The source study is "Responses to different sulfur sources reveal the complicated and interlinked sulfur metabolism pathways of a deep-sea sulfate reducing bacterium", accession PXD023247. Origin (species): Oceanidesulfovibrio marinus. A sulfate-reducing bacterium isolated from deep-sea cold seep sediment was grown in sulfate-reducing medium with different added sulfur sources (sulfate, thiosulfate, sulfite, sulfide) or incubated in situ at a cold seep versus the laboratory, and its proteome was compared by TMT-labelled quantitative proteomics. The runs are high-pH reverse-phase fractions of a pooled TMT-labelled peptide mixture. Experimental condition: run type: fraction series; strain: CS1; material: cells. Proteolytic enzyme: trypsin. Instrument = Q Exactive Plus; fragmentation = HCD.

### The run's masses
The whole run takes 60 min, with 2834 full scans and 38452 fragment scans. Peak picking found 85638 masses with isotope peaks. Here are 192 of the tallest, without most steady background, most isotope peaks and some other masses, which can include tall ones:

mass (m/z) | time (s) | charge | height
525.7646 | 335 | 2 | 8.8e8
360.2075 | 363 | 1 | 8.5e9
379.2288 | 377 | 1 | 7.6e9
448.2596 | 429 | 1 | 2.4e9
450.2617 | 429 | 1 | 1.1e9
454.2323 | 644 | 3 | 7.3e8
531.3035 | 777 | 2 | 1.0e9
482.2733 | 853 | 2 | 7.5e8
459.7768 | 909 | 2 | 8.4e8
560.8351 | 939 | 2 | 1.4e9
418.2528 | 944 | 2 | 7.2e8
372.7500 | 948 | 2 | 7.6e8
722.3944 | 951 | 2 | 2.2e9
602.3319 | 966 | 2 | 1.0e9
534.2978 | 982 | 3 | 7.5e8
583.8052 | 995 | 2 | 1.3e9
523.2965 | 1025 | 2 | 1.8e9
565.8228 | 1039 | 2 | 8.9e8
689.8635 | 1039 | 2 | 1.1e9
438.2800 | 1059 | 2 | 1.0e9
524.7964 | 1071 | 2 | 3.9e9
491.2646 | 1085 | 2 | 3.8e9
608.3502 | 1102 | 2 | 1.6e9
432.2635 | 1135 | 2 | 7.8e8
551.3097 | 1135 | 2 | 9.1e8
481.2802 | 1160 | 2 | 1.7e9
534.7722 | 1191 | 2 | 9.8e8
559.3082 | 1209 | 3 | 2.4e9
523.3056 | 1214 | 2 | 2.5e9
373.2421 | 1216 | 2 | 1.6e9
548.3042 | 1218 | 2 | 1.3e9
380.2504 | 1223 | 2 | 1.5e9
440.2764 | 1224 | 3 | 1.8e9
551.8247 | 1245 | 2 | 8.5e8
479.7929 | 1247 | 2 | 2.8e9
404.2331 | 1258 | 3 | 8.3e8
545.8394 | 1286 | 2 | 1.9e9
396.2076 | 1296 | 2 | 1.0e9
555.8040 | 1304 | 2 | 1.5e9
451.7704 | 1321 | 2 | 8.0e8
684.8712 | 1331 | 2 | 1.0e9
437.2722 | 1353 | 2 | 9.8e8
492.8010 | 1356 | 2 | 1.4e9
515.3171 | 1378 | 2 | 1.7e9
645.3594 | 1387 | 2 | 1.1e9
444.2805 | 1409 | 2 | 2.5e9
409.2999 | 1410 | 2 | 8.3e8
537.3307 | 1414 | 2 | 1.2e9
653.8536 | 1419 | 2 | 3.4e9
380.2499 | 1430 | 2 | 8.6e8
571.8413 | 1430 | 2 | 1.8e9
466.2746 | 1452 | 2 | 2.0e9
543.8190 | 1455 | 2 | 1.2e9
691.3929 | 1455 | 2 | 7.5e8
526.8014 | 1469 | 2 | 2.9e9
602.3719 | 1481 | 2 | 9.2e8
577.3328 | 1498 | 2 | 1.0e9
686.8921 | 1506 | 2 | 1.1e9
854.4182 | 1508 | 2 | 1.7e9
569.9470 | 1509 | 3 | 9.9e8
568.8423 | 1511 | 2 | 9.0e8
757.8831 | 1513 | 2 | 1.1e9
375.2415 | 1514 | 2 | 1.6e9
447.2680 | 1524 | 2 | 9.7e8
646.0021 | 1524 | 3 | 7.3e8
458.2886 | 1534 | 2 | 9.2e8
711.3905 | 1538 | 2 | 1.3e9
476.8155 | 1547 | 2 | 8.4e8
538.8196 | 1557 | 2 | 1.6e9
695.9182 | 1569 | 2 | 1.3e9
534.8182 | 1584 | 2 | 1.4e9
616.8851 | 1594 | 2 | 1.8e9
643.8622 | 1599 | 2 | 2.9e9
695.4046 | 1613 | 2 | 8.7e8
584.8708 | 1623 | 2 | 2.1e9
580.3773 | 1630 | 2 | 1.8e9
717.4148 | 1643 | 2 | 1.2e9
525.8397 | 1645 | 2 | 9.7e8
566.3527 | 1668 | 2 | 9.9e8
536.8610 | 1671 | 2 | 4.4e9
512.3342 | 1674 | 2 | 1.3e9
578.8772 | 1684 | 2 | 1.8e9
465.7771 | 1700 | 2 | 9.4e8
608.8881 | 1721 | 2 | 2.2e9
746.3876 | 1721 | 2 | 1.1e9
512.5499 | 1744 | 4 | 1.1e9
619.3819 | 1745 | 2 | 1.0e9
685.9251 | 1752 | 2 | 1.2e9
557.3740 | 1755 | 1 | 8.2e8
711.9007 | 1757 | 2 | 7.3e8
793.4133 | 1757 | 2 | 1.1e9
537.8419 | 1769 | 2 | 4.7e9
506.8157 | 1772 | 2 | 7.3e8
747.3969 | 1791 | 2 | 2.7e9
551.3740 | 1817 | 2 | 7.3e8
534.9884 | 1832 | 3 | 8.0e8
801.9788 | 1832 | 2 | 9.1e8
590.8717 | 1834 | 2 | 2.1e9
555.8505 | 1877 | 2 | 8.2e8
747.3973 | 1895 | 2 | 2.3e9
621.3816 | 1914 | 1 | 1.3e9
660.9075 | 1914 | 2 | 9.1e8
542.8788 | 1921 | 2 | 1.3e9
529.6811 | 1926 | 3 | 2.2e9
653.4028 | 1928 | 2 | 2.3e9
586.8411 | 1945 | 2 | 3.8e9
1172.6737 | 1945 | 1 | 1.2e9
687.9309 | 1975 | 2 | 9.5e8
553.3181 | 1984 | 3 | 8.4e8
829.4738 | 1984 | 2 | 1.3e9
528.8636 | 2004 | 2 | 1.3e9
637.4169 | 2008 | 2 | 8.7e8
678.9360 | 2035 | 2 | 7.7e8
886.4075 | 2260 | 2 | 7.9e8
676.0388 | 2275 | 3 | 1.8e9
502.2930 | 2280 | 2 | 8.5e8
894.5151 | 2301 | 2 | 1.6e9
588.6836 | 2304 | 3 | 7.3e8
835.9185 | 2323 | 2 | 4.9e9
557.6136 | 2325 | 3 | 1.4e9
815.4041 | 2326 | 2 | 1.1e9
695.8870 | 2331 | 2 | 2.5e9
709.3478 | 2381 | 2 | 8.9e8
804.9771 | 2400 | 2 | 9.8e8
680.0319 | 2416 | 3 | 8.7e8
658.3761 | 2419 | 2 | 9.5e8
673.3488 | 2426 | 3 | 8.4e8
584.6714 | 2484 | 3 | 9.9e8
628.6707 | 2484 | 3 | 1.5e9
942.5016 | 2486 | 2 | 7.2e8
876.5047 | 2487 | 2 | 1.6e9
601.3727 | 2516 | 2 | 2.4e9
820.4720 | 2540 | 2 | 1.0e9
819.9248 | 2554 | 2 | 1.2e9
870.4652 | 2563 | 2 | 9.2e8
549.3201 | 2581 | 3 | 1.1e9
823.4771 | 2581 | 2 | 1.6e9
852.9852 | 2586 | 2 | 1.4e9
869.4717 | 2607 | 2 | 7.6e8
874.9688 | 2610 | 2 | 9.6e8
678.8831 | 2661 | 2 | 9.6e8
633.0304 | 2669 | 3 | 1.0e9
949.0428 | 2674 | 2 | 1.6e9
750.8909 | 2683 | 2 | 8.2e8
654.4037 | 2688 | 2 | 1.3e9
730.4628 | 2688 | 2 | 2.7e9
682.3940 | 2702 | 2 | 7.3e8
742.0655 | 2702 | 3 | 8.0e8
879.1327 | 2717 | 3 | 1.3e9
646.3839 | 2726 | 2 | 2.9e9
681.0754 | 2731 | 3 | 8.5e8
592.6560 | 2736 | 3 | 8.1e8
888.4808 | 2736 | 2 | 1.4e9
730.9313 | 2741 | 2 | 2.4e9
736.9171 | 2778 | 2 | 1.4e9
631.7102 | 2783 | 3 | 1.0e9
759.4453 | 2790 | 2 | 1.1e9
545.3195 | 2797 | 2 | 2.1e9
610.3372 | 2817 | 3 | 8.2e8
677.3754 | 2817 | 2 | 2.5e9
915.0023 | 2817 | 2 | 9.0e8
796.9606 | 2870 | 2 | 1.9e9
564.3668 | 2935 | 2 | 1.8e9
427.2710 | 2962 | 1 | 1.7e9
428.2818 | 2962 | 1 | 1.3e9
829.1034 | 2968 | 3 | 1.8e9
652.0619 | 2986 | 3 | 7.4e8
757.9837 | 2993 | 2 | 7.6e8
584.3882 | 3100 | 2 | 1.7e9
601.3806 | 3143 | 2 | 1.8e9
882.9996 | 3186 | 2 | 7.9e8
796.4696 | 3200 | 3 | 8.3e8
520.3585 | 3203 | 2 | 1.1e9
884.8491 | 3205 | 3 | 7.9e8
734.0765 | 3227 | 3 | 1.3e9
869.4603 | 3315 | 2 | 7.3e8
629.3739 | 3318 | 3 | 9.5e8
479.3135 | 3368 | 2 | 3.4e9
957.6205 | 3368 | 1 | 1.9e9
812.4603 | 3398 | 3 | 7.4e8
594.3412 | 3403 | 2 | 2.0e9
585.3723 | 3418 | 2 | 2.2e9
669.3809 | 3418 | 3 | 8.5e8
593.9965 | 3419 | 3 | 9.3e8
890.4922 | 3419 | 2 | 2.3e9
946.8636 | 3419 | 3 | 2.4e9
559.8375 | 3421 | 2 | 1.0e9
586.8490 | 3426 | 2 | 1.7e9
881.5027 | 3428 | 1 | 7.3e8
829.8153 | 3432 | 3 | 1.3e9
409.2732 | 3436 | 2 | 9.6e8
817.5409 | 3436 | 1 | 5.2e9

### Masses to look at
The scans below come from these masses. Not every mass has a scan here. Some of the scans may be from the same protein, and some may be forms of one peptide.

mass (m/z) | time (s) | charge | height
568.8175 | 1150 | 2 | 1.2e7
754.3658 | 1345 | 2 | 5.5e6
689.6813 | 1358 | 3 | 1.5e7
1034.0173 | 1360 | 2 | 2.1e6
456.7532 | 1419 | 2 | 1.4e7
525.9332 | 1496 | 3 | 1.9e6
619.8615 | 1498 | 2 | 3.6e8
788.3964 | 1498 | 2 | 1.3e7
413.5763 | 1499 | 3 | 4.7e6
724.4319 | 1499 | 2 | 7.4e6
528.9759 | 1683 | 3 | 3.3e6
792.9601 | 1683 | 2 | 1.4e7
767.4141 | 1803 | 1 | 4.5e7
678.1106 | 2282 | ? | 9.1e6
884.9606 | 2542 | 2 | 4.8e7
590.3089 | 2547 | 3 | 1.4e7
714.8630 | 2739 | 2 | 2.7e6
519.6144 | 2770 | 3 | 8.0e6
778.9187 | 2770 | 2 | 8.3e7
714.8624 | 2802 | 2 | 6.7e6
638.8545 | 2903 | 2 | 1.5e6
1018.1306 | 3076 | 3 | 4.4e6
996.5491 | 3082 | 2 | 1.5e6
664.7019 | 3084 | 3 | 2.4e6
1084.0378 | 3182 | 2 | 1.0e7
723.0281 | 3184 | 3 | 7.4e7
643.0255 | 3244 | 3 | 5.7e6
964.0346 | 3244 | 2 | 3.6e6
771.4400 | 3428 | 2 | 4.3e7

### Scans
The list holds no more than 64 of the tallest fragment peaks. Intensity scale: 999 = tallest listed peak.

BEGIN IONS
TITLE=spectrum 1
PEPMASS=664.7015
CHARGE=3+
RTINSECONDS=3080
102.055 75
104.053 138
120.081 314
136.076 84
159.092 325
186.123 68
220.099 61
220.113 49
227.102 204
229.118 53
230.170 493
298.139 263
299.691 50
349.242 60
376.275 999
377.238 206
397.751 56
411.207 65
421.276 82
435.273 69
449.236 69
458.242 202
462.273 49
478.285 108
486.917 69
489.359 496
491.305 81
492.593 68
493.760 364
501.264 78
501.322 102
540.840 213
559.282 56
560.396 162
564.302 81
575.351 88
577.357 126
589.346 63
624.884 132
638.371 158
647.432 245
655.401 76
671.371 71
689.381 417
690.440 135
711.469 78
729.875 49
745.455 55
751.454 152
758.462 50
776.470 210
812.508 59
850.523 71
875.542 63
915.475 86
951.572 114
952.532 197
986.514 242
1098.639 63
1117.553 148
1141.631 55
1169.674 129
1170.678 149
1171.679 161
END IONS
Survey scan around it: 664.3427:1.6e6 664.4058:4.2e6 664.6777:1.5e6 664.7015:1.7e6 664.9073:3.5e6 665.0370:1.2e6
Proposed sequence: [TMT6plex]-FGGPTPEAMVESALK[TMT6plex]
Assignment confidence: very strong
Explained peaks:
  376.275 y(1)
  489.359 y(2)
  560.396 y(3)
  647.432 y(4)
  776.470 y(5)
  875.542 y(6)
  377.238 b(1)
  689.381 b(5)
  915.475 b(7)
  986.514 b(8)
  1117.553 b(9)
  758.462 y(5)-H2O
  671.371 b(5)-H2O
  349.242 a(1)
  227.102 internal PE
  229.118 internal VE
  298.139 internal PEA
  102.055 imm E
  104.053 imm M
  120.081 imm F
  230.170 cleaved tag
Probably co-isolated: [TMT6plex]-FTVLFDK[TMT6plex] (2+, m/z 664.41): b(2) 478.285, y(2) 491.305, b(3) 577.357, y(3) 638.371, b(4) 690.440, y(4) 751.454, y(5) 850.523, y(6) 951.572, b(6) 952.532

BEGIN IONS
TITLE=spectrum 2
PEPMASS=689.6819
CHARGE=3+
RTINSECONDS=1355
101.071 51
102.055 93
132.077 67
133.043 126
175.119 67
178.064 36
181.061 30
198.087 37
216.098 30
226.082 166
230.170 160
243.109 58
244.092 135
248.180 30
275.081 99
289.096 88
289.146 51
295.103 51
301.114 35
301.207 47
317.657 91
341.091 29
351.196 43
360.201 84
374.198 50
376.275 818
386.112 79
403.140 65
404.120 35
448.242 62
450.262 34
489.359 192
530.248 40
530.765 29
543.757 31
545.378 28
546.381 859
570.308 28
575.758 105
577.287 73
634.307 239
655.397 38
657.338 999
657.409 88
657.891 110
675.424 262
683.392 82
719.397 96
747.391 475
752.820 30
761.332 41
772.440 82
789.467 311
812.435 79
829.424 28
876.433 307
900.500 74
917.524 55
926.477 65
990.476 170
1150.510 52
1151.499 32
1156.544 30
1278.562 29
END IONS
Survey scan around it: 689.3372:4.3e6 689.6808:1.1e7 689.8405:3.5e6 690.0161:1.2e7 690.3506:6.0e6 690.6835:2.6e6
Proposed sequence: [TMT6plex]-AM[Oxidation]EGIENC[Carbamidomethyl]QNEGLK[TMT6plex]
Assignment confidence: very strong
Explained peaks:
  376.275 y(1)
  489.359 y(2)
  546.381 y(3)
  675.424 y(4)
  789.467 y(5)
  917.524 y(6)
  301.207 b(1)
  448.242 b(2)
  577.287 b(3)
  634.307 b(4)
  747.391 b(5)
  876.433 b(6)
  990.476 b(7)
  1150.510 b(8)
  1278.562 b(9)
  657.409 y(4)-H2O
  772.440 y(5)-NH3
  900.500 y(6)-NH3
  450.262 y(6)-H2O²⁺
  530.765 y(7)-NH3²⁺
  570.308 b(4)-CH4SO
  683.392 b(5)-CH4SO
  812.435 b(6)-CH4SO
  926.477 b(7)-CH4SO
  719.397 a(5)
  216.098 internal EN-CO
  226.082 internal EN-H2O
  243.109 internal QN
  244.092 internal EN
  275.081 internal NC[Carbamidomethyl]
  289.096 internal C[Carbamidomethyl]Q
  301.114 internal NEG
  386.112 internal ENC[Carbamidomethyl]-H2O
  403.140 internal NC[Carbamidomethyl]Q
  404.120 internal ENC[Carbamidomethyl]
  101.071 imm Q
  102.055 imm E
  133.043 imm C(cam)
  230.170 cleaved tag

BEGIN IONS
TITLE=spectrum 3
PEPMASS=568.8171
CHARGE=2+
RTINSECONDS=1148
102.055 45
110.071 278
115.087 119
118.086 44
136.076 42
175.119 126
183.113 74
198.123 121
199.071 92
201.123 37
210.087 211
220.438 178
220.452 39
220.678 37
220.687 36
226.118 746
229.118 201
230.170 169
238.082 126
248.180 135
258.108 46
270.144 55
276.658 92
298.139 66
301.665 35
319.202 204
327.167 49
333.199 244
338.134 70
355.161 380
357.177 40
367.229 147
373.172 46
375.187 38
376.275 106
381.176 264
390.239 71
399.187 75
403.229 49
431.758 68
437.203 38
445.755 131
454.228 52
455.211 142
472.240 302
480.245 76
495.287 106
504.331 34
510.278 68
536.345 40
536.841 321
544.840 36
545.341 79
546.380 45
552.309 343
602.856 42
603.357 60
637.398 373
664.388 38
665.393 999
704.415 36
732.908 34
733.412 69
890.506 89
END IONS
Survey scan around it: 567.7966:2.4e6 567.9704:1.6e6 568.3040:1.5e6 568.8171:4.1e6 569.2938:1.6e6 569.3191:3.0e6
Proposed sequence: [TMT6plex]-HQGLPQEV
Assignment confidence: very strong
Explained peaks:
  118.086 y(1)
  375.187 y(3)
  472.240 y(4)
  367.229 b(1)
  495.287 b(2)
  552.309 b(3)
  665.393 b(4)
  333.199 b(4)²⁺
  890.506 b(6)
  445.755 b(6)²⁺
  510.278 b(7)²⁺
  229.118 y(2)-H2O
  357.177 y(3)-H2O
  454.228 y(4)-H2O
  455.211 y(4)-NH3
  637.398 a(4)
  355.161 internal PQE
  102.055 imm E
  110.071 imm H
  230.170 cleaved tag

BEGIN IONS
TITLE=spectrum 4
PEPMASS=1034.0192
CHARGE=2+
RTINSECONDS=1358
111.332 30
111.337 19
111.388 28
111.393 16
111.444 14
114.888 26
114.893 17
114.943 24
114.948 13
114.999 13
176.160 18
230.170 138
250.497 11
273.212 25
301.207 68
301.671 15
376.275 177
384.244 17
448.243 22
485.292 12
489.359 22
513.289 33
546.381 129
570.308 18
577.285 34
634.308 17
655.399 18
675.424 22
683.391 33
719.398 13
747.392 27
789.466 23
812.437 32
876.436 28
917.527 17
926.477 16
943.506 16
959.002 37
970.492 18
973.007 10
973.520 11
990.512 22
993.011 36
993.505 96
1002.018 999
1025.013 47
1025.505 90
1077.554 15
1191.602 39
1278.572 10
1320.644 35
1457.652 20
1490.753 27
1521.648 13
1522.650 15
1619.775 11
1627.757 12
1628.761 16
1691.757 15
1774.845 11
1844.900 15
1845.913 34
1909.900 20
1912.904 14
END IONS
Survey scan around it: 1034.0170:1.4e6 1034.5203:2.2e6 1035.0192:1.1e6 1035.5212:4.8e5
The same neutral mass as scan 2, at another charge and at about the same time. Recurring here: that scan's b(6), b(9), y(1), y(2), y(3), y(4), y(5) and y(6).
Proposed sequence: [TMT6plex]-AM[Oxidation]EGIENC[Carbamidomethyl]QNEGLK[TMT6plex]
Assignment confidence: very strong
Explained peaks:
  376.275 y(1)
  489.359 y(2)
  546.381 y(3)
  675.424 y(4)
  789.466 y(5)
  917.527 y(6)
  1077.554 y(7)
  1191.602 y(8)
  1320.644 y(9)
  1490.753 y(11)
  1619.775 y(12)
  301.207 b(1)
  448.243 b(2)
  577.285 b(3)
  634.308 b(4)
  747.392 b(5)
  876.436 b(6)
  1278.572 b(9)
  1521.648 b(11)
  1691.757 b(13)
  384.244 b(2)-CH4SO
  513.289 b(3)-CH4SO
  570.308 b(4)-CH4SO
  683.391 b(5)-CH4SO
  812.437 b(6)-CH4SO
  926.477 b(7)-CH4SO
  1457.652 b(11)-CH4SO
  1627.757 b(13)-CH4SO
  273.212 a(1)
  719.398 a(5)
  1002.018 precursor-CH4SO²⁺
  1025.013 precursor-H2O²⁺
  1025.505 precursor-NH3²⁺
  230.170 cleaved tag
  1522.650 b(11)+i
  1628.761 b(13)-CH4SO+i

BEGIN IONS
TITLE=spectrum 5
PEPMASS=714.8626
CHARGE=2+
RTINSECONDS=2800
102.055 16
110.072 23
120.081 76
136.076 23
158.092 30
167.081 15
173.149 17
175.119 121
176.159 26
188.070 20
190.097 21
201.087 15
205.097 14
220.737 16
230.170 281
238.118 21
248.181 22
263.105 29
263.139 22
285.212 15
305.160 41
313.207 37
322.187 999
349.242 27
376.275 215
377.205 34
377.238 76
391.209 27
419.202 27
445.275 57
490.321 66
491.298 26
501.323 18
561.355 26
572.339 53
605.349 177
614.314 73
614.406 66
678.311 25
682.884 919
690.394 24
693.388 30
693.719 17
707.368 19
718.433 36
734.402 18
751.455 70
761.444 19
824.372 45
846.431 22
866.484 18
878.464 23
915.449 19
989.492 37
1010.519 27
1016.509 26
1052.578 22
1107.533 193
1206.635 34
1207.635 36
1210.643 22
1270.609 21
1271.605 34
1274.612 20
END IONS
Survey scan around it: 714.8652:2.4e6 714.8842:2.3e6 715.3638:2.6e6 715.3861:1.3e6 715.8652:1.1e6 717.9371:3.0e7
Proposed sequence: [TMT6plex]-FLDIC[Carbamidomethyl]GGN[Deamidated]FR
Assignment confidence: very strong
Explained peaks:
  175.119 y(1)
  322.187 y(2)
  824.372 y(7)
  377.238 b(1)
  490.321 b(2)
  605.349 b(3)
  718.433 b(4)
  878.464 b(5)
  1107.533 b(8)
  158.092 y(1)-NH3
  305.160 y(2)-NH3
  419.202 y(3)-H2O
  349.242 a(1)
  120.081 imm F
  230.170 cleaved tag

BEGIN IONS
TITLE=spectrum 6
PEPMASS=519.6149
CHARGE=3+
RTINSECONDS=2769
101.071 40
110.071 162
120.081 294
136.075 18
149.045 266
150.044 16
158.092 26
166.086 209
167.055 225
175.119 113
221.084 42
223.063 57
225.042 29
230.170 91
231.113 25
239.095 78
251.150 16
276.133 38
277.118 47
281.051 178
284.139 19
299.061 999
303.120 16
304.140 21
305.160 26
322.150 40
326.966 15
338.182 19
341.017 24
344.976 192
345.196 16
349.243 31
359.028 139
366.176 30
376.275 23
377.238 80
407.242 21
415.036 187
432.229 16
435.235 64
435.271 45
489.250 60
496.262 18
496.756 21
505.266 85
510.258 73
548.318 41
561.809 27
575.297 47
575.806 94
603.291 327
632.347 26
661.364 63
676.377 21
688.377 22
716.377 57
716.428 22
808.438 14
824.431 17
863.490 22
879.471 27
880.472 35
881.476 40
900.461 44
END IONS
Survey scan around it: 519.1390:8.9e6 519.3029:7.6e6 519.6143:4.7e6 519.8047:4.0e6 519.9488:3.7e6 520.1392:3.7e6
Proposed sequence: [TMT6plex]-DSGNLPSHLLQF
Assignment confidence: very strong
Explained peaks:
  166.086 y(1)
  345.196 b(1)
  432.229 b(2)
  489.250 b(3)
  603.291 b(4)
  716.377 b(5)
  900.461 b(7)
  575.806 b(9)²⁺
  632.347 b(10)²⁺
  276.133 y(2)-H2O
  277.118 y(2)-NH3
  824.431 y(7)-NH3
  510.258 b(8)-H2O²⁺
  575.297 a(4)
  688.377 a(5)
  304.140 internal PSH-H2O
  322.150 internal PSH
  338.182 internal SHL
  435.235 internal LPSH
  548.318 internal PSHLL
  676.377 internal PSHLLQ
  101.071 imm Q
  110.071 imm H
  120.081 imm F
  230.170 cleaved tag

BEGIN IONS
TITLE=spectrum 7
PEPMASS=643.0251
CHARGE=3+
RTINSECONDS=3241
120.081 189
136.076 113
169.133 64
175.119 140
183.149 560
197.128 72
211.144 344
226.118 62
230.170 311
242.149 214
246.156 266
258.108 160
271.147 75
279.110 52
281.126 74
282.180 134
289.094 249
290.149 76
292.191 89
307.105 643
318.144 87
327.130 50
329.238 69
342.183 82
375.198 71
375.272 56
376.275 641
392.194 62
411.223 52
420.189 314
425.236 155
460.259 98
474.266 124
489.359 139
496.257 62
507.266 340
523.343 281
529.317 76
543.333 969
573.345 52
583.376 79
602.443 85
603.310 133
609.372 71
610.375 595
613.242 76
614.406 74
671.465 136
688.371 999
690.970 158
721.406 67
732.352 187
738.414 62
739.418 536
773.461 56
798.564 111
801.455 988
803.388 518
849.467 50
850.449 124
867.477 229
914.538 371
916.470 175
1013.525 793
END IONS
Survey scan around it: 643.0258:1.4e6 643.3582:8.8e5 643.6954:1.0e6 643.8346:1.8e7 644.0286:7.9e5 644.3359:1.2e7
Proposed sequence: [TMT6plex]-TEIDLIPLAEEVEAR
Assignment confidence: very strong
Explained peaks:
  175.119 y(1)
  246.156 y(2)
  375.198 y(3)
  474.266 y(4)
  603.310 y(5)
  732.352 y(6)
  803.388 y(7)
  916.470 y(8)
  1013.525 y(9)
  507.266 y(9)²⁺
  460.259 b(2)
  573.345 b(3)
  688.371 b(4)
  801.455 b(5)
  914.538 b(6)
  773.461 a(5)
  282.180 internal PLA
  411.223 internal PLAE
  230.170 cleaved tag

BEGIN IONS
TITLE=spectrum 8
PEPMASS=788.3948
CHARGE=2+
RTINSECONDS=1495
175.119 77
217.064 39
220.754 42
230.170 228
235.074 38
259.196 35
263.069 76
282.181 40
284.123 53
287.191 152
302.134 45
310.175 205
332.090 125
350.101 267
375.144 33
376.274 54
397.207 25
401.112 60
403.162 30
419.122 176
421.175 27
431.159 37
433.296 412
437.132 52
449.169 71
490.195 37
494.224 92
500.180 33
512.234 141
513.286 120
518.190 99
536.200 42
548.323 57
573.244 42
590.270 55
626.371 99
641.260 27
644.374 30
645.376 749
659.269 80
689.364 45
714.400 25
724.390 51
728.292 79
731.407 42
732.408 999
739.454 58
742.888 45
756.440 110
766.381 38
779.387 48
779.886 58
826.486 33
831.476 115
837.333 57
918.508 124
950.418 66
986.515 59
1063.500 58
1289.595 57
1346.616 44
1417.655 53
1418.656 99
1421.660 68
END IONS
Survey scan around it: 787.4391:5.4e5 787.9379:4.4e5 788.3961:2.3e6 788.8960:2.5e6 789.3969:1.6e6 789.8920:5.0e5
Proposed sequence: [TMT6plex]-GPEIISC[Carbamidomethyl]PTC[Carbamidomethyl]GR
Assignment confidence: very strong
Explained peaks:
  175.119 y(1)
  590.270 y(5)
  837.333 y(7)
  950.418 y(8)
  1063.500 y(9)
  1289.595 y(11)
  287.191 b(1)
  513.286 b(3)
  626.371 b(4)
  739.454 b(5)
  826.486 b(6)
  986.515 b(7)
  375.144 y(3)-NH3
  573.244 y(5)-NH3
  259.196 a(1)
  779.387 precursor-H2O²⁺
  779.886 precursor-NH3²⁺
  230.170 cleaved tag

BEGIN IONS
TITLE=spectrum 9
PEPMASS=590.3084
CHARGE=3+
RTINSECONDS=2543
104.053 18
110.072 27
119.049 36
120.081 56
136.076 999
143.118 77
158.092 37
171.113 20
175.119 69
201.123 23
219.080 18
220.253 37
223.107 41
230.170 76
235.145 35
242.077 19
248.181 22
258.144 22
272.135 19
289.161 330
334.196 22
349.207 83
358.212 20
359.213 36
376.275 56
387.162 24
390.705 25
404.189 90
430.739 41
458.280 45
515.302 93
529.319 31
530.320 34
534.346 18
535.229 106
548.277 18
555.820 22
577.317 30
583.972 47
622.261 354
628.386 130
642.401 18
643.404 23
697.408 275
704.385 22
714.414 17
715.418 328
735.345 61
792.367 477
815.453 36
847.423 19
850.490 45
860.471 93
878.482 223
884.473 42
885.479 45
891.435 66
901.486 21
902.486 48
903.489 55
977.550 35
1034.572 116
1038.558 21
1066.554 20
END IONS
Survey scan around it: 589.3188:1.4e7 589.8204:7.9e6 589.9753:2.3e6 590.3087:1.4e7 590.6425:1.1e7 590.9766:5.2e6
Proposed sequence: [TMT6plex]-EVGLSYVGISMDGGR
Assignment confidence: very strong
Explained peaks:
  175.119 y(1)
  289.161 y(3)
  404.189 y(4)
  535.229 y(5)
  622.261 y(6)
  735.345 y(7)
  792.367 y(8)
  891.435 y(9)
  359.213 b(1)
  458.280 b(2)
  515.302 b(3)
  628.386 b(4)
  715.418 b(5)
  878.482 b(6)
  977.550 b(7)
  1034.572 b(8)
  158.092 y(1)-NH3
  272.135 y(3)-NH3
  387.162 y(4)-NH3
  697.408 b(5)-H2O
  860.471 b(6)-H2O
  850.490 a(6)
  143.118 internal GL-CO
  171.113 internal GL
  201.123 internal LS
  219.080 internal SM
  258.144 internal GLS
  104.053 imm M
  136.076 imm Y
  230.170 cleaved tag

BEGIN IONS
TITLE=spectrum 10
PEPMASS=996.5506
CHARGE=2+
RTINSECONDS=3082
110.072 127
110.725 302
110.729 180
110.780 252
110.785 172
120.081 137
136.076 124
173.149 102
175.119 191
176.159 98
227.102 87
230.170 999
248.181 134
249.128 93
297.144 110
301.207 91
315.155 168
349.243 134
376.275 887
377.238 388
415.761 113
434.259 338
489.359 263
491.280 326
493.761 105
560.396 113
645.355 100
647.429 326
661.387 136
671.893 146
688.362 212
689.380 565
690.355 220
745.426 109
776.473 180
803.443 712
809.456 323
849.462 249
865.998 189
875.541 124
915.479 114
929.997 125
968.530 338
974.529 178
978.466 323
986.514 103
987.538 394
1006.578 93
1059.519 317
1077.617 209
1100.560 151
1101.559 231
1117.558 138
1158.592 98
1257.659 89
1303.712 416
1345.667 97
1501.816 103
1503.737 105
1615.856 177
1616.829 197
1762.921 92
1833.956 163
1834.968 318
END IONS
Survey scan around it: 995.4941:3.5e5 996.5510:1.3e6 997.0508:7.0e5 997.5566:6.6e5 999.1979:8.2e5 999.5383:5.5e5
Same neutral mass as scan 1, at another charge and at about the same time. Shared peaks include that scan's b(8), b(9), y(1), y(2), y(3), y(4), y(5) and y(6).
Proposed sequence: [TMT6plex]-FGGPTPEAMVESALK[TMT6plex]
Assignment confidence: very strong
Explained peaks:
  376.275 y(1)
  489.359 y(2)
  560.396 y(3)
  647.429 y(4)
  776.473 y(5)
  875.541 y(6)
  1006.578 y(7)
  1077.617 y(8)
  1303.712 y(10)
  1501.816 y(12)
  1615.856 y(14)
  377.238 b(1)
  434.259 b(2)
  491.280 b(3)
  689.380 b(5)
  915.479 b(7)
  986.514 b(8)
  1117.558 b(9)
  1345.667 b(11)
  1503.737 b(13)
  1616.829 b(14)
  349.243 a(1)
  661.387 a(5)
  987.538 precursor-H2O²⁺
  227.102 internal PE
  120.081 imm F
  230.170 cleaved tag

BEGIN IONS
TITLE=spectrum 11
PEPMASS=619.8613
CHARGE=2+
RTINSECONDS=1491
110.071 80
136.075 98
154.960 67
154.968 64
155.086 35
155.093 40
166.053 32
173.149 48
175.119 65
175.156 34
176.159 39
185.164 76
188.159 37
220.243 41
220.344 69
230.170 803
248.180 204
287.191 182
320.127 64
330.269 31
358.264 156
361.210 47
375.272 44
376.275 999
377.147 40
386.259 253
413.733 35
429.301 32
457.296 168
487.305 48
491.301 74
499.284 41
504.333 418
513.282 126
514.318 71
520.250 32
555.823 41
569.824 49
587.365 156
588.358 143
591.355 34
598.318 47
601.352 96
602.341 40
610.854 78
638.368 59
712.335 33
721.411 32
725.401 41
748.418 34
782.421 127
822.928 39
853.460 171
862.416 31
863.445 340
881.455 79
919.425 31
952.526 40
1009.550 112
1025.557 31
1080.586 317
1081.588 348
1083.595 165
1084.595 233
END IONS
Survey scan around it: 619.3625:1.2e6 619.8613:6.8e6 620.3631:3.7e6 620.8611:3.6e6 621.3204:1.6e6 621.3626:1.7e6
Proposed sequence: [TMT6plex]-GVAGSFDK[TMT6plex]
Assignment confidence: very strong
Explained peaks:
  376.275 y(1)
  491.301 y(2)
  638.368 y(3)
  725.401 y(4)
  782.421 y(5)
  853.460 y(6)
  952.526 y(7)
  287.191 b(1)
  386.259 b(2)
  457.296 b(3)
  514.318 b(4)
  601.352 b(5)
  748.418 b(6)
  863.445 b(7)
  358.264 a(2)
  429.301 a(3)
  610.854 precursor-H2O²⁺
  230.170 cleaved tag

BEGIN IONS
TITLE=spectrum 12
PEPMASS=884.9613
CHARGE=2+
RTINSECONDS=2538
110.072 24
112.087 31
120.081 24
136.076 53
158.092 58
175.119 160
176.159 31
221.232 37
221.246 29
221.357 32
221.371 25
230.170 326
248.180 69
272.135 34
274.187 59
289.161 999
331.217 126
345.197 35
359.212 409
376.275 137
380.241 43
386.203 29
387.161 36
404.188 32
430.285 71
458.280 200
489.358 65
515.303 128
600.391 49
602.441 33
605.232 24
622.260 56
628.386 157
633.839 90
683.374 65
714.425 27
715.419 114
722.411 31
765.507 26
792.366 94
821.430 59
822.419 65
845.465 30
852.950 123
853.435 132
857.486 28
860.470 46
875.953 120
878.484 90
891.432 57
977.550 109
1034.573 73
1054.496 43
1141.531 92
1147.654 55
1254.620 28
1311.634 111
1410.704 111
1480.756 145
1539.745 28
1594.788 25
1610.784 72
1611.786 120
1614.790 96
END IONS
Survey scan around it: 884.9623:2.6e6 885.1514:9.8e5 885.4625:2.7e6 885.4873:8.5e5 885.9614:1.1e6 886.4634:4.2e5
Same neutral mass as scan 9, at another charge and at about the same time. Recurring here: scan 9's b(7), b(8), y(1), y(3), y(4), y(6), y(8) and y(9).
Proposed sequence: [TMT6plex]-EVGLSYVGISMDGGR
Assignment confidence: very strong
Explained peaks:
  175.119 y(1)
  289.161 y(3)
  404.188 y(4)
  622.260 y(6)
  792.366 y(8)
  891.432 y(9)
  1054.496 y(10)
  1141.531 y(11)
  1254.620 y(12)
  1311.634 y(13)
  1410.704 y(14)
  359.212 b(1)
  458.280 b(2)
  515.303 b(3)
  628.386 b(4)
  715.419 b(5)
  878.484 b(6)
  977.550 b(7)
  1034.573 b(8)
  1147.654 b(9)
  1480.756 b(12)
  1594.788 b(14)
  158.092 y(1)-NH3
  272.135 y(3)-NH3
  387.161 y(4)-NH3
  605.232 y(6)-NH3
  860.470 b(6)-H2O
  331.217 a(1)
  430.285 a(2)
  600.391 a(4)
  875.953 precursor-H2O²⁺
  112.087 imm R-NH3
  136.076 imm Y
  230.170 cleaved tag

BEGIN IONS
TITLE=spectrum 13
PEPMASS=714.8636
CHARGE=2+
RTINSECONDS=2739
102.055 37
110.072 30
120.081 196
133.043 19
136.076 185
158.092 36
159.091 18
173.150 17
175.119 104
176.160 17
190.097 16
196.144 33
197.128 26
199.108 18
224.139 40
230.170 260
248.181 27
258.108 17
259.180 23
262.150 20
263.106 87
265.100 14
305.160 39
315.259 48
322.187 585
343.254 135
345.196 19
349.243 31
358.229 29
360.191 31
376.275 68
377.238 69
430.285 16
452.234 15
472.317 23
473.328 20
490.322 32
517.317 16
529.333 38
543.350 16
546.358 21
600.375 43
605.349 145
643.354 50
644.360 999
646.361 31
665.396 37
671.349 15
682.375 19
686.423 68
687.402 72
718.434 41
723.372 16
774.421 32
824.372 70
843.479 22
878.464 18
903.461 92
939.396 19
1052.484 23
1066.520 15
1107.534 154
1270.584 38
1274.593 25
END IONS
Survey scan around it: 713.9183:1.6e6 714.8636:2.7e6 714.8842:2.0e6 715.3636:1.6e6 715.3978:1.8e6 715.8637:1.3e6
Same precursor as scan 5. Recurring here: scan 5's b(2), b(3), b(4), b(5), b(8), y(1), y(2) and y(7).
Proposed sequence: [TMT6plex]-FLDIC[Carbamidomethyl]GGN[Deamidated]FR
Assignment confidence: very strong
Explained peaks:
  175.119 y(1)
  322.187 y(2)
  824.372 y(7)
  939.396 y(8)
  1052.484 y(9)
  377.238 b(1)
  490.322 b(2)
  605.349 b(3)
  718.434 b(4)
  878.464 b(5)
  1107.534 b(8)
  158.092 y(1)-NH3
  305.160 y(2)-NH3
  472.317 b(2)-H2O
  349.243 a(1)
  120.081 imm F
  133.043 imm C(cam)
  230.170 cleaved tag

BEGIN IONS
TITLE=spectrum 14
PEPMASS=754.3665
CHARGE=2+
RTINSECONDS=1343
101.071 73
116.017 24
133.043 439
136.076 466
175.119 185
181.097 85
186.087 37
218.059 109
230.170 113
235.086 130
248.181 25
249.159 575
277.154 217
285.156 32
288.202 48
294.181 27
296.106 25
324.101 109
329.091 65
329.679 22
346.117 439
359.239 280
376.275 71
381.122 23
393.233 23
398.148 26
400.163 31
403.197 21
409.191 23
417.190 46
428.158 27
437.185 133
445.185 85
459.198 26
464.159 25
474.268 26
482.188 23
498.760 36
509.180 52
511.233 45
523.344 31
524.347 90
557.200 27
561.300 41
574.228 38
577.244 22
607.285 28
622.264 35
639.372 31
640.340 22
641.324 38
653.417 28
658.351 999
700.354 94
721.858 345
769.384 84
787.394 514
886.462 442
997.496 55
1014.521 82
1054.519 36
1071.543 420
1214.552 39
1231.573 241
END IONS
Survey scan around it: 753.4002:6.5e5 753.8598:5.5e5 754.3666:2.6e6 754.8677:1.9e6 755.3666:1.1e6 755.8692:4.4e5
Proposed sequence: LYC[Carbamidomethyl]GQVEPSDALR
Assignment confidence: very strong
Explained peaks:
  175.119 y(1)
  288.202 y(2)
  359.239 y(3)
  474.268 y(4)
  561.300 y(5)
  658.351 y(6)
  329.679 y(6)²⁺
  787.394 y(7)
  886.462 y(8)
  1014.521 y(9)
  1071.543 y(10)
  1231.573 y(11)
  277.154 b(2)
  437.185 b(3)
  622.264 b(5)
  640.340 y(6)-H2O
  641.324 y(6)-NH3
  769.384 y(7)-H2O
  997.496 y(9)-NH3
  498.760 y(9)-H2O²⁺
  1054.519 y(10)-NH3
  1214.552 y(11)-NH3
  607.285 y(11)-H2O²⁺
  249.159 a(2)
  409.191 a(3)
  186.087 internal GQ
  218.059 internal C[Carbamidomethyl]G
  285.156 internal GQV
  296.106 internal YC[Carbamidomethyl]-CO
  324.101 internal YC[Carbamidomethyl]
  346.117 internal C[Carbamidomethyl]GQ
  381.122 internal YC[Carbamidomethyl]G
  445.185 internal C[Carbamidomethyl]GQV
  509.180 internal YC[Carbamidomethyl]GQ
  101.071 imm Q
  133.043 imm C(cam)
  136.076 imm Y

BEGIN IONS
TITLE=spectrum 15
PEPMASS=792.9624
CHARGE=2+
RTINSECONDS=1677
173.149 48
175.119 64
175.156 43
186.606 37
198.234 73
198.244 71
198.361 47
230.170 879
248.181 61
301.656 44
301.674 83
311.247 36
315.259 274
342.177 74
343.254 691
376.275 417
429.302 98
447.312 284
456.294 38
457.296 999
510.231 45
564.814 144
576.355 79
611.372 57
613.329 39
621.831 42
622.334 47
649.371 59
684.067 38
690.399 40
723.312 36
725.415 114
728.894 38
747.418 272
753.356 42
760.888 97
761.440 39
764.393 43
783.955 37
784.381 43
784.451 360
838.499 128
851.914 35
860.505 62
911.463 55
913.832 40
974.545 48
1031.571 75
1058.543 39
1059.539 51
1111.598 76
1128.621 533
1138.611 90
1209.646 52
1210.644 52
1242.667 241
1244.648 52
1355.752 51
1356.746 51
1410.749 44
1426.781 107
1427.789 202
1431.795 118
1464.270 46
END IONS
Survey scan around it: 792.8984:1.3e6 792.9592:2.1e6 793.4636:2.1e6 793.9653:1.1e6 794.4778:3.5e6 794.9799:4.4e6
Proposed sequence: [TMT6plex]-INPGNIGNEAK[TMT6plex]
Assignment confidence: very strong
Explained peaks:
  376.275 y(1)
  447.312 y(2)
  576.355 y(3)
  690.399 y(4)
  747.418 y(5)
  860.505 y(6)
  974.545 y(7)
  1031.571 y(8)
  1128.621 y(9)
  564.814 y(9)²⁺
  1242.667 y(10)
  621.831 y(10)²⁺
  343.254 b(1)
  457.296 b(2)
  611.372 b(4)
  725.415 b(5)
  838.499 b(6)
  1138.611 b(9)
  1209.646 b(10)
  1111.598 y(9)-NH3
  613.329 y(10)-NH3²⁺
  315.259 a(1)
  429.302 a(2)
  783.955 precursor-H2O²⁺
  784.451 precursor-NH3²⁺
  342.177 internal GNIG
  230.170 cleaved tag
  622.334 y(10)²⁺+i
  1210.644 b(10)+i

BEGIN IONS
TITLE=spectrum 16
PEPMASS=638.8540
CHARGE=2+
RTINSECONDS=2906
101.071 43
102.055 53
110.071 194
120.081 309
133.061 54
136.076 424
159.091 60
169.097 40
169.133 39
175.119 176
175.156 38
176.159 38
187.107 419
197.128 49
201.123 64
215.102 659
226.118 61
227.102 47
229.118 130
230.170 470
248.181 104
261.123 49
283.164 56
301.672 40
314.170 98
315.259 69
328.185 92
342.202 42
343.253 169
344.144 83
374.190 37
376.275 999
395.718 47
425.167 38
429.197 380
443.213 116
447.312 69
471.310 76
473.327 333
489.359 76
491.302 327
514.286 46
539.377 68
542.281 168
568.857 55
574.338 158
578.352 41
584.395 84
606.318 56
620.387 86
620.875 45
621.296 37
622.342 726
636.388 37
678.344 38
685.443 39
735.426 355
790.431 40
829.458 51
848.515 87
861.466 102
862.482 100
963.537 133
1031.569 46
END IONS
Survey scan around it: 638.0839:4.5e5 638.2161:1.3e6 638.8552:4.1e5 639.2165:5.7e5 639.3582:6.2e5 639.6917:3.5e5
Proposed sequence: DVVDLIMDK[TMT6plex]
Assignment confidence: very strong
Explained peaks:
  376.275 y(1)
  491.302 y(2)
  622.342 y(3)
  735.426 y(4)
  848.515 y(5)
  963.537 y(6)
  215.102 b(2)
  314.170 b(3)
  429.197 b(4)
  542.281 b(5)
  187.107 a(2)
  514.286 a(5)
  201.123 internal DL-CO
  229.118 internal DL
  328.185 internal VDL
  342.202 internal DLI
  230.170 cleaved tag

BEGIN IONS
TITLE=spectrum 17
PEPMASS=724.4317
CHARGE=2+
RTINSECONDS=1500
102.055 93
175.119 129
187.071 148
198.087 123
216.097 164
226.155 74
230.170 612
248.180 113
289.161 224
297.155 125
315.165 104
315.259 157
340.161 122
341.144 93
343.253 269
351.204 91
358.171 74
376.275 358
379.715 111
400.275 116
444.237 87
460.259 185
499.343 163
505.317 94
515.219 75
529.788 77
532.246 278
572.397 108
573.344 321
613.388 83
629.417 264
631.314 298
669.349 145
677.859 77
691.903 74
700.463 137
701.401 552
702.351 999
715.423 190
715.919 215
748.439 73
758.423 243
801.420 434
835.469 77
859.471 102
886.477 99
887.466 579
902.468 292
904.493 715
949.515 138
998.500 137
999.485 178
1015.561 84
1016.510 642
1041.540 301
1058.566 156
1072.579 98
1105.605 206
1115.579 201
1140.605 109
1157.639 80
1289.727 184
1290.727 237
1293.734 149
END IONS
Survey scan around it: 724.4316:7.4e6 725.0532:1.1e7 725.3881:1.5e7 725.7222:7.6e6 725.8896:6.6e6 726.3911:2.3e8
Proposed sequence: [TMT6plex]-IGVNSGSVEK[TMT6plex]
Assignment confidence: very strong
Explained peaks:
  376.275 y(1)
  505.317 y(2)
  748.439 y(5)
  835.469 y(6)
  949.515 y(7)
  1105.605 y(9)
  343.253 b(1)
  400.275 b(2)
  499.343 b(3)
  613.388 b(4)
  1072.579 b(9)
  315.259 a(1)
  715.423 precursor-H2O²⁺
  715.919 precursor-NH3²⁺
  102.055 imm E
  230.170 cleaved tag

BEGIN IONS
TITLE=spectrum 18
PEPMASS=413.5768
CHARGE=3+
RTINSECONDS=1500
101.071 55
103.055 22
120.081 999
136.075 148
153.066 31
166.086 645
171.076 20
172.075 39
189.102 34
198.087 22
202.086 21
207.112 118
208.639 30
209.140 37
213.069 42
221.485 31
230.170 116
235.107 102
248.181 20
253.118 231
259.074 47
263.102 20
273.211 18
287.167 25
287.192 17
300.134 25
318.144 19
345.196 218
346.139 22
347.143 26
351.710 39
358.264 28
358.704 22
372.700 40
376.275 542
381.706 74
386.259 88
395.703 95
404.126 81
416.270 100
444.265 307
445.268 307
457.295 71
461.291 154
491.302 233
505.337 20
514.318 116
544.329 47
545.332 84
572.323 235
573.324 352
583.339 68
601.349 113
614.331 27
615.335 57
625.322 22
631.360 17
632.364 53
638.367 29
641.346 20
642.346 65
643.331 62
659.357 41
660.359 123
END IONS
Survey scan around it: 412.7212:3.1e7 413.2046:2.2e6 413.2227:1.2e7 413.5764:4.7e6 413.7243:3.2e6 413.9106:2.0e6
Same neutral mass as scan 11, at another charge and at about the same time. Shared peaks include that scan's b(1), b(2), b(3), b(4), b(5), y(1), y(2) and y(3).
Proposed sequence: [TMT6plex]-GVAGSFDK[TMT6plex]
Assignment confidence: very strong
Explained peaks:
  376.275 y(1)
  491.302 y(2)
  638.367 y(3)
  287.192 b(1)
  386.259 b(2)
  457.295 b(3)
  514.318 b(4)
  601.349 b(5)
  583.339 b(5)-H2O
  358.264 a(2)
  120.081 imm F
  230.170 cleaved tag

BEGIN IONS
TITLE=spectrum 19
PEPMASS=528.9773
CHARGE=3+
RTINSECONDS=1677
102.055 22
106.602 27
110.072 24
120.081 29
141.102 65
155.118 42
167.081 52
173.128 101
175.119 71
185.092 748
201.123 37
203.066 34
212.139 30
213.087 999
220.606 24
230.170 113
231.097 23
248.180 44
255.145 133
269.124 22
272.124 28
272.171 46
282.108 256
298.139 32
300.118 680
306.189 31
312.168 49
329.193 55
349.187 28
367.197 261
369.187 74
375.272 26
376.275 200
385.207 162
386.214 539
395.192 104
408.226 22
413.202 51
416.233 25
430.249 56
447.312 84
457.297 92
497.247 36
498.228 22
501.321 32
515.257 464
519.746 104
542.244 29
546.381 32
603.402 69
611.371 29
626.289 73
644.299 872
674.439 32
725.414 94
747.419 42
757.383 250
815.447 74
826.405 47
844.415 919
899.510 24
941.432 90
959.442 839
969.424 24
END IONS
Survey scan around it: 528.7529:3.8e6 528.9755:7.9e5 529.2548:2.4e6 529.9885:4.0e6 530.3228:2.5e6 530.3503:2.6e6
Same neutral mass as scan 15, in a different charge state and at about the same time. Shared peaks include that scan's b(2), b(4), b(5), y(1), y(2) and y(5).
Proposed sequence: [TMT6plex]-INPGNIGNEAK[TMT6plex]
Assignment confidence: strong
Explained peaks:
  376.275 y(1)
  447.312 y(2)
  747.419 y(5)
  457.297 b(2)
  611.371 b(4)
  725.414 b(5)
  102.055 imm E
  230.170 cleaved tag

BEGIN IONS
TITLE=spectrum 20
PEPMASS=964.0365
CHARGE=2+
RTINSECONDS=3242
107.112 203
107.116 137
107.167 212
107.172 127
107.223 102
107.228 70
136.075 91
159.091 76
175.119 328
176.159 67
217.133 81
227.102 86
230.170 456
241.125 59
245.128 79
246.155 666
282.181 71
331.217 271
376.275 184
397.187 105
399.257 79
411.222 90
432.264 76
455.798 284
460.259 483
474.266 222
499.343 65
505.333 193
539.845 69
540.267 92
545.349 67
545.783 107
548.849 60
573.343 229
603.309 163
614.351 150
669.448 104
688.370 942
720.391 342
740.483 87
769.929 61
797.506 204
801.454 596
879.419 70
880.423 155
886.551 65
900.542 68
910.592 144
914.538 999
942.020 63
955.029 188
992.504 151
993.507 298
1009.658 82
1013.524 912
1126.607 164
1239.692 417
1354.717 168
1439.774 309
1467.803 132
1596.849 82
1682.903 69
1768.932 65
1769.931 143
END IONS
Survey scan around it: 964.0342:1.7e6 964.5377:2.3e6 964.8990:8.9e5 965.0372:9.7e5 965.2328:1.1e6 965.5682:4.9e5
The same neutral mass as scan 7, at another charge and at about the same time. The peaks in common include scan 7's b(4), b(5), b(6), y(1), y(2), y(4), y(5) and y(9).
Proposed sequence: [TMT6plex]-TEIDLIPLAEEVEAR
Assignment confidence: very strong
Explained peaks:
  175.119 y(1)
  246.155 y(2)
  474.266 y(4)
  603.309 y(5)
  1013.524 y(9)
  1126.607 y(10)
  1239.692 y(11)
  1354.717 y(12)
  1467.803 y(13)
  1596.849 y(14)
  331.217 b(1)
  460.259 b(2)
  573.343 b(3)
  688.370 b(4)
  801.454 b(5)
  914.538 b(6)
  432.264 a(2)
  545.349 a(3)
  955.029 precursor-H2O²⁺
  282.181 internal PLA
  411.222 internal PLAE
  540.267 internal PLAEE
  230.170 cleaved tag

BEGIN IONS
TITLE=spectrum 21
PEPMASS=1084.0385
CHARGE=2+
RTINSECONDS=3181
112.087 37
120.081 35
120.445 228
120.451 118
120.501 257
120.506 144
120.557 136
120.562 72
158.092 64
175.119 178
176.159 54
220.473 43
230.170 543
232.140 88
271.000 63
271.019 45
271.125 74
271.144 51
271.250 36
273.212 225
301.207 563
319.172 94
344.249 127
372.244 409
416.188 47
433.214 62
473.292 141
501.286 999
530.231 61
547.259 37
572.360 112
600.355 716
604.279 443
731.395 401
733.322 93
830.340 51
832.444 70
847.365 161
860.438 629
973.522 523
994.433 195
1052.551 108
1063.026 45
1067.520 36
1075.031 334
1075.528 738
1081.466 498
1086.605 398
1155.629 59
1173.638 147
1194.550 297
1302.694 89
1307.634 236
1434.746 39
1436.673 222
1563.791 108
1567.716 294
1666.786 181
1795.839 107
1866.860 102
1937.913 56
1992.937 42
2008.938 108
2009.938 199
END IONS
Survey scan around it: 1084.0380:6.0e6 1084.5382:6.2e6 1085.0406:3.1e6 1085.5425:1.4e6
Proposed sequence: [TMT6plex]-AAEVMELLSFNEGNNSGR
Assignment confidence: very strong
Explained peaks:
  175.119 y(1)
  232.140 y(2)
  319.172 y(3)
  433.214 y(4)
  547.259 y(5)
  604.279 y(6)
  733.322 y(7)
  847.365 y(8)
  994.433 y(9)
  1081.466 y(10)
  1194.550 y(11)
  1307.634 y(12)
  1436.673 y(13)
  1567.716 y(14)
  1666.786 y(15)
  1795.839 y(16)
  1866.860 y(17)
  301.207 b(1)
  372.244 b(2)
  501.286 b(3)
  600.355 b(4)
  731.395 b(5)
  860.438 b(6)
  973.522 b(7)
  1086.605 b(8)
  1173.638 b(9)
  1434.746 b(11)
  1563.791 b(12)
  1992.937 b(17)
  158.092 y(1)-NH3
  416.188 y(4)-NH3
  530.231 y(5)-NH3
  830.340 y(8)-NH3
  1155.629 b(9)-H2O
  1302.694 b(10)-H2O
  273.212 a(1)
  344.249 a(2)
  473.292 a(3)
  572.360 a(4)
  832.444 a(6)
  1075.031 precursor-H2O²⁺
  1075.528 precursor-NH3²⁺
  112.087 imm R-NH3
  120.081 imm F
  230.170 cleaved tag

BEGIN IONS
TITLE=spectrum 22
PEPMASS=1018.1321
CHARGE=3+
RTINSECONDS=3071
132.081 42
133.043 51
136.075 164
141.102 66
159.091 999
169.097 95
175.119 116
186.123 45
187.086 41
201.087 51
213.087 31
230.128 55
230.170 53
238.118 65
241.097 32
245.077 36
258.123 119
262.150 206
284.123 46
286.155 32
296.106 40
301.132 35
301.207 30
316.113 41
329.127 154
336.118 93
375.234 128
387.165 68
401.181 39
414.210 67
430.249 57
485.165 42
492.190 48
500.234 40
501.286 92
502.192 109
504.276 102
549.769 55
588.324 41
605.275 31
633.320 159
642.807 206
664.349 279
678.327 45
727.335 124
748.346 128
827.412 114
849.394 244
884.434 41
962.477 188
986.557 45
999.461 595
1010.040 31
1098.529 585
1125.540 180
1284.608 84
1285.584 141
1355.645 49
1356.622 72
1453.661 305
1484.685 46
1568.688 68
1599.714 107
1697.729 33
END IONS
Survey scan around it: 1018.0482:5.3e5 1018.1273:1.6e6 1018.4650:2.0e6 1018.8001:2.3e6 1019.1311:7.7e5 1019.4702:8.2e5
Proposed sequence: [TMT6plex]-AEAYYGDVWAEDPAC[Carbamidomethyl]YLTDEEISR
Assignment confidence: very strong
Explained peaks:
  175.119 y(1)
  262.150 y(2)
  375.234 y(3)
  504.276 y(4)
  633.320 y(5)
  748.346 y(6)
  849.394 y(7)
  962.477 y(8)
  1125.540 y(9)
  1453.661 y(12)
  727.335 y(12)²⁺
  1568.688 y(13)
  1697.729 y(14)
  301.207 b(1)
  430.249 b(2)
  501.286 b(3)
  664.349 b(4)
  827.412 b(5)
  884.434 b(6)
  999.461 b(7)
  1098.529 b(8)
  1284.608 b(9)
  1355.645 b(10)
  1484.685 b(11)
  1599.714 b(12)
  141.102 internal PA-CO
  169.097 internal PA
  201.087 internal EA
  213.087 internal DP
  230.128 internal WA-CO
  245.077 internal ED
  258.123 internal WA
  284.123 internal DPA
  286.155 internal VW
  316.113 internal AED
  329.127 internal PAC[Carbamidomethyl]
  336.118 internal YGD
  387.165 internal WAE
  401.181 internal DVW
  492.190 internal PAC[Carbamidomethyl]Y
  502.192 internal WAED
  605.275 internal PAC[Carbamidomethyl]YL
  133.043 imm C(cam)
  136.075 imm Y
  159.091 imm W
  230.170 cleaved tag

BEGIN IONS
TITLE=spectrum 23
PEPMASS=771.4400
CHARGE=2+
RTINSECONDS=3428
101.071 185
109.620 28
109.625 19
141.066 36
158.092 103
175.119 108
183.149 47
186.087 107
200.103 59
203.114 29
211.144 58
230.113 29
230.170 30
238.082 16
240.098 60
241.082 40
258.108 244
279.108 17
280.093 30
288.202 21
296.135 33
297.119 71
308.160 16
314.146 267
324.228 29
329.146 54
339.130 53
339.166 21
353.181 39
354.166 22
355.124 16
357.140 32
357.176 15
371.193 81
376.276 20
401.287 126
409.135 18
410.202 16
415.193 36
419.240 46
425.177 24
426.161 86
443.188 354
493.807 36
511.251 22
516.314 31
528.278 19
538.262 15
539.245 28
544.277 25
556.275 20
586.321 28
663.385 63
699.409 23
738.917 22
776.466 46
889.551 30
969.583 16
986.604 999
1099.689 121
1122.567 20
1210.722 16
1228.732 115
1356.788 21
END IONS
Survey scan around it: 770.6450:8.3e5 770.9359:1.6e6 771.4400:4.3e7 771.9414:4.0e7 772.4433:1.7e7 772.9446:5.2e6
Proposed sequence: NAQEIPLLFDLIR
Assignment confidence: very strong
Explained peaks:
  175.119 y(1)
  288.202 y(2)
  401.287 y(3)
  516.314 y(4)
  663.385 y(5)
  776.466 y(6)
  889.551 y(7)
  986.604 y(8)
  493.807 y(8)²⁺
  1099.689 y(9)
  1228.732 y(10)
  1356.788 y(11)
  186.087 b(2)
  314.146 b(3)
  443.188 b(4)
  556.275 b(5)
  969.583 y(8)-NH3
  1210.722 y(10)-H2O
  296.135 b(3)-H2O
  297.119 b(3)-NH3
  425.177 b(4)-H2O
  426.161 b(4)-NH3
  538.262 b(5)-H2O
  539.245 b(5)-NH3
  158.092 a(2)
  415.193 a(4)
  528.278 a(5)
  183.149 internal IP-CO
  200.103 internal AQ
  211.144 internal IP
  230.113 internal QE-CO
  240.098 internal QE-H2O
  258.108 internal QE
  324.228 internal IPL
  329.146 internal AQE
  353.181 internal QEI-H2O
  371.193 internal QEI
  586.321 internal PLLFD
  699.409 internal PLLFDL
  101.071 imm Q

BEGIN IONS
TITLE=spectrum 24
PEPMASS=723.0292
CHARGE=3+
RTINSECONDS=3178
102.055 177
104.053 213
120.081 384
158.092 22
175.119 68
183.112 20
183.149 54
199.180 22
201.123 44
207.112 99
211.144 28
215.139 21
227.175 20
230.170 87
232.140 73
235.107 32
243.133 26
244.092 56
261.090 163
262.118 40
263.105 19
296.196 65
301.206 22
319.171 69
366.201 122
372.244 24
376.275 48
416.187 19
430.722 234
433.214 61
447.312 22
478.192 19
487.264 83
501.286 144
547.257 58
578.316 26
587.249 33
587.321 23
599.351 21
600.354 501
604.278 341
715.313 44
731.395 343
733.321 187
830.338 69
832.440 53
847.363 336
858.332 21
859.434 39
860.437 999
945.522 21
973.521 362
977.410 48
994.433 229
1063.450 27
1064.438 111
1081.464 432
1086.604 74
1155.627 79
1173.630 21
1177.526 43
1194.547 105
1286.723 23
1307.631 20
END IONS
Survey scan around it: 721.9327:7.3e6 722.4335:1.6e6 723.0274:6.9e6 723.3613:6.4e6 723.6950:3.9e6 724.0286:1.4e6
The same neutral mass as scan 21, in a different charge state and at about the same time. Shared peaks include that scan's y(5), y(6), y(7), y(8), y(9), y(10), y(11) and y(12).
Proposed sequence: [TMT6plex]-AAEVMELLSFNEGNNSGR
Assignment confidence: very strong
Explained peaks:
  175.119 y(1)
  232.140 y(2)
  319.171 y(3)
  433.214 y(4)
  547.257 y(5)
  604.278 y(6)
  733.321 y(7)
  847.363 y(8)
  994.433 y(9)
  1081.464 y(10)
  1194.547 y(11)
  1307.631 y(12)
  301.206 b(1)
  372.244 b(2)
  501.286 b(3)
  600.354 b(4)
  731.395 b(5)
  860.437 b(6)
  973.521 b(7)
  1086.604 b(8)
  1173.630 b(9)
  158.092 y(1)-NH3
  416.187 y(4)-NH3
  587.249 y(6)-NH3
  715.313 y(7)-H2O
  830.338 y(8)-NH3
  977.410 y(9)-NH3
  1063.450 y(10)-H2O
  1064.438 y(10)-NH3
  1177.526 y(11)-NH3
  1155.627 b(9)-H2O
  832.440 a(6)
  945.522 a(7)
  183.112 internal LS-H2O
  199.180 internal LL-CO
  201.123 internal LS
  207.112 internal SF-CO
  215.139 internal EL-CO
  227.175 internal LL
  235.107 internal SF
  243.133 internal EL
  244.092 internal NE
  261.090 internal ME
  262.118 internal FN
  478.192 internal SFNE
  102.055 imm E
  104.053 imm M
  120.081 imm F
  230.170 cleaved tag

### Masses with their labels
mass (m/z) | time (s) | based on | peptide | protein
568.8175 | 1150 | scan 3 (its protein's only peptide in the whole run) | [TMT6plex]-HQGLPQEV | CSN1S1 of Bos taurus, a contaminant (rests on one peptide)
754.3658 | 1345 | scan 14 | LYC[Carbamidomethyl]GQVEPSDALR | ahbC
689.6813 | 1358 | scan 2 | [TMT6plex]-AM[Oxidation]EGIENC[Carbamidomethyl]QNEGLK[TMT6plex] | ahbC
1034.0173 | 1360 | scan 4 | [TMT6plex]-AM[Oxidation]EGIENC[Carbamidomethyl]QNEGLK[TMT6plex] | ahbC
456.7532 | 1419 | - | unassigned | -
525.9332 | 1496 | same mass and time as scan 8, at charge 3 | [TMT6plex]-GPEIISC[Carbamidomethyl]PTC[Carbamidomethyl]GR | ispG
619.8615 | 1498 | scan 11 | [TMT6plex]-GVAGSFDK[TMT6plex] | ahbC
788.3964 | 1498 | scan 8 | [TMT6plex]-GPEIISC[Carbamidomethyl]PTC[Carbamidomethyl]GR | ispG
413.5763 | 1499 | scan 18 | [TMT6plex]-GVAGSFDK[TMT6plex] | ahbC
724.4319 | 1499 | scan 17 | [TMT6plex]-IGVNSGSVEK[TMT6plex] | ispG
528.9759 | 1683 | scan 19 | [TMT6plex]-INPGNIGNEAK[TMT6plex] | ispG
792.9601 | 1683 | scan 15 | [TMT6plex]-INPGNIGNEAK[TMT6plex] | ispG
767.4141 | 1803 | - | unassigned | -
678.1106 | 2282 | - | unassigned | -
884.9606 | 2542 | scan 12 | [TMT6plex]-EVGLSYVGISMDGGR | ahbC
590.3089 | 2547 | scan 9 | [TMT6plex]-EVGLSYVGISMDGGR | ahbC
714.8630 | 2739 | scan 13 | [TMT6plex]-FLDIC[Carbamidomethyl]GGN[Deamidated]FR | ahbC
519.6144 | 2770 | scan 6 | [TMT6plex]-DSGNLPSHLLQF | ahbC
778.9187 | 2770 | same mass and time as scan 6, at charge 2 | [TMT6plex]-DSGNLPSHLLQF | ahbC
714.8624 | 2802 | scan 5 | [TMT6plex]-FLDIC[Carbamidomethyl]GGN[Deamidated]FR | ahbC
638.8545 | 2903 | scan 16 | DVVDLIMDK[TMT6plex] | ahbC
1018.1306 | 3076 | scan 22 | [TMT6plex]-AEAYYGDVWAEDPAC[Carbamidomethyl]YLTDEEISR | ahbC
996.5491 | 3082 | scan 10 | [TMT6plex]-FGGPTPEAMVESALK[TMT6plex] | ispG
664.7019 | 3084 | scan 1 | [TMT6plex]-FGGPTPEAMVESALK[TMT6plex] | ispG
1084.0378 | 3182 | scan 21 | [TMT6plex]-AAEVMELLSFNEGNNSGR | ahbC
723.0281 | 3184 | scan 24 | [TMT6plex]-AAEVMELLSFNEGNNSGR | ahbC
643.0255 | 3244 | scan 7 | [TMT6plex]-TEIDLIPLAEEVEAR | ispG
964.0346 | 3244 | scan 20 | [TMT6plex]-TEIDLIPLAEEVEAR | ispG
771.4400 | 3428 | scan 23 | NAQEIPLLFDLIR | ahbC

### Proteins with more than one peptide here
- Scans 1, 7, 8, 10, 15, 17, 19 and 20: 5 peptides of 4-hydroxy-3-methylbut-2-en-1-yl diphosphate synthase (flavodoxin) (ispG, A0A6M4XEH2). These scans cover residues 107-117, 134-143, 149-163 and 264-290 of its 364 residues.
- Scans 2, 4, 5, 6, 9, 11, 12, 13, 14, 16, 18, 21, 22, 23 and 24: 10 peptides of Pre-heme d1 synthase (ahbC, A0A6P1ZKS9). These scans cover residues 7-19, 23-34, 136-150, 158-179, 190-202, 235-243, 280-297, 358-367 and 370-393 of its 395 residues.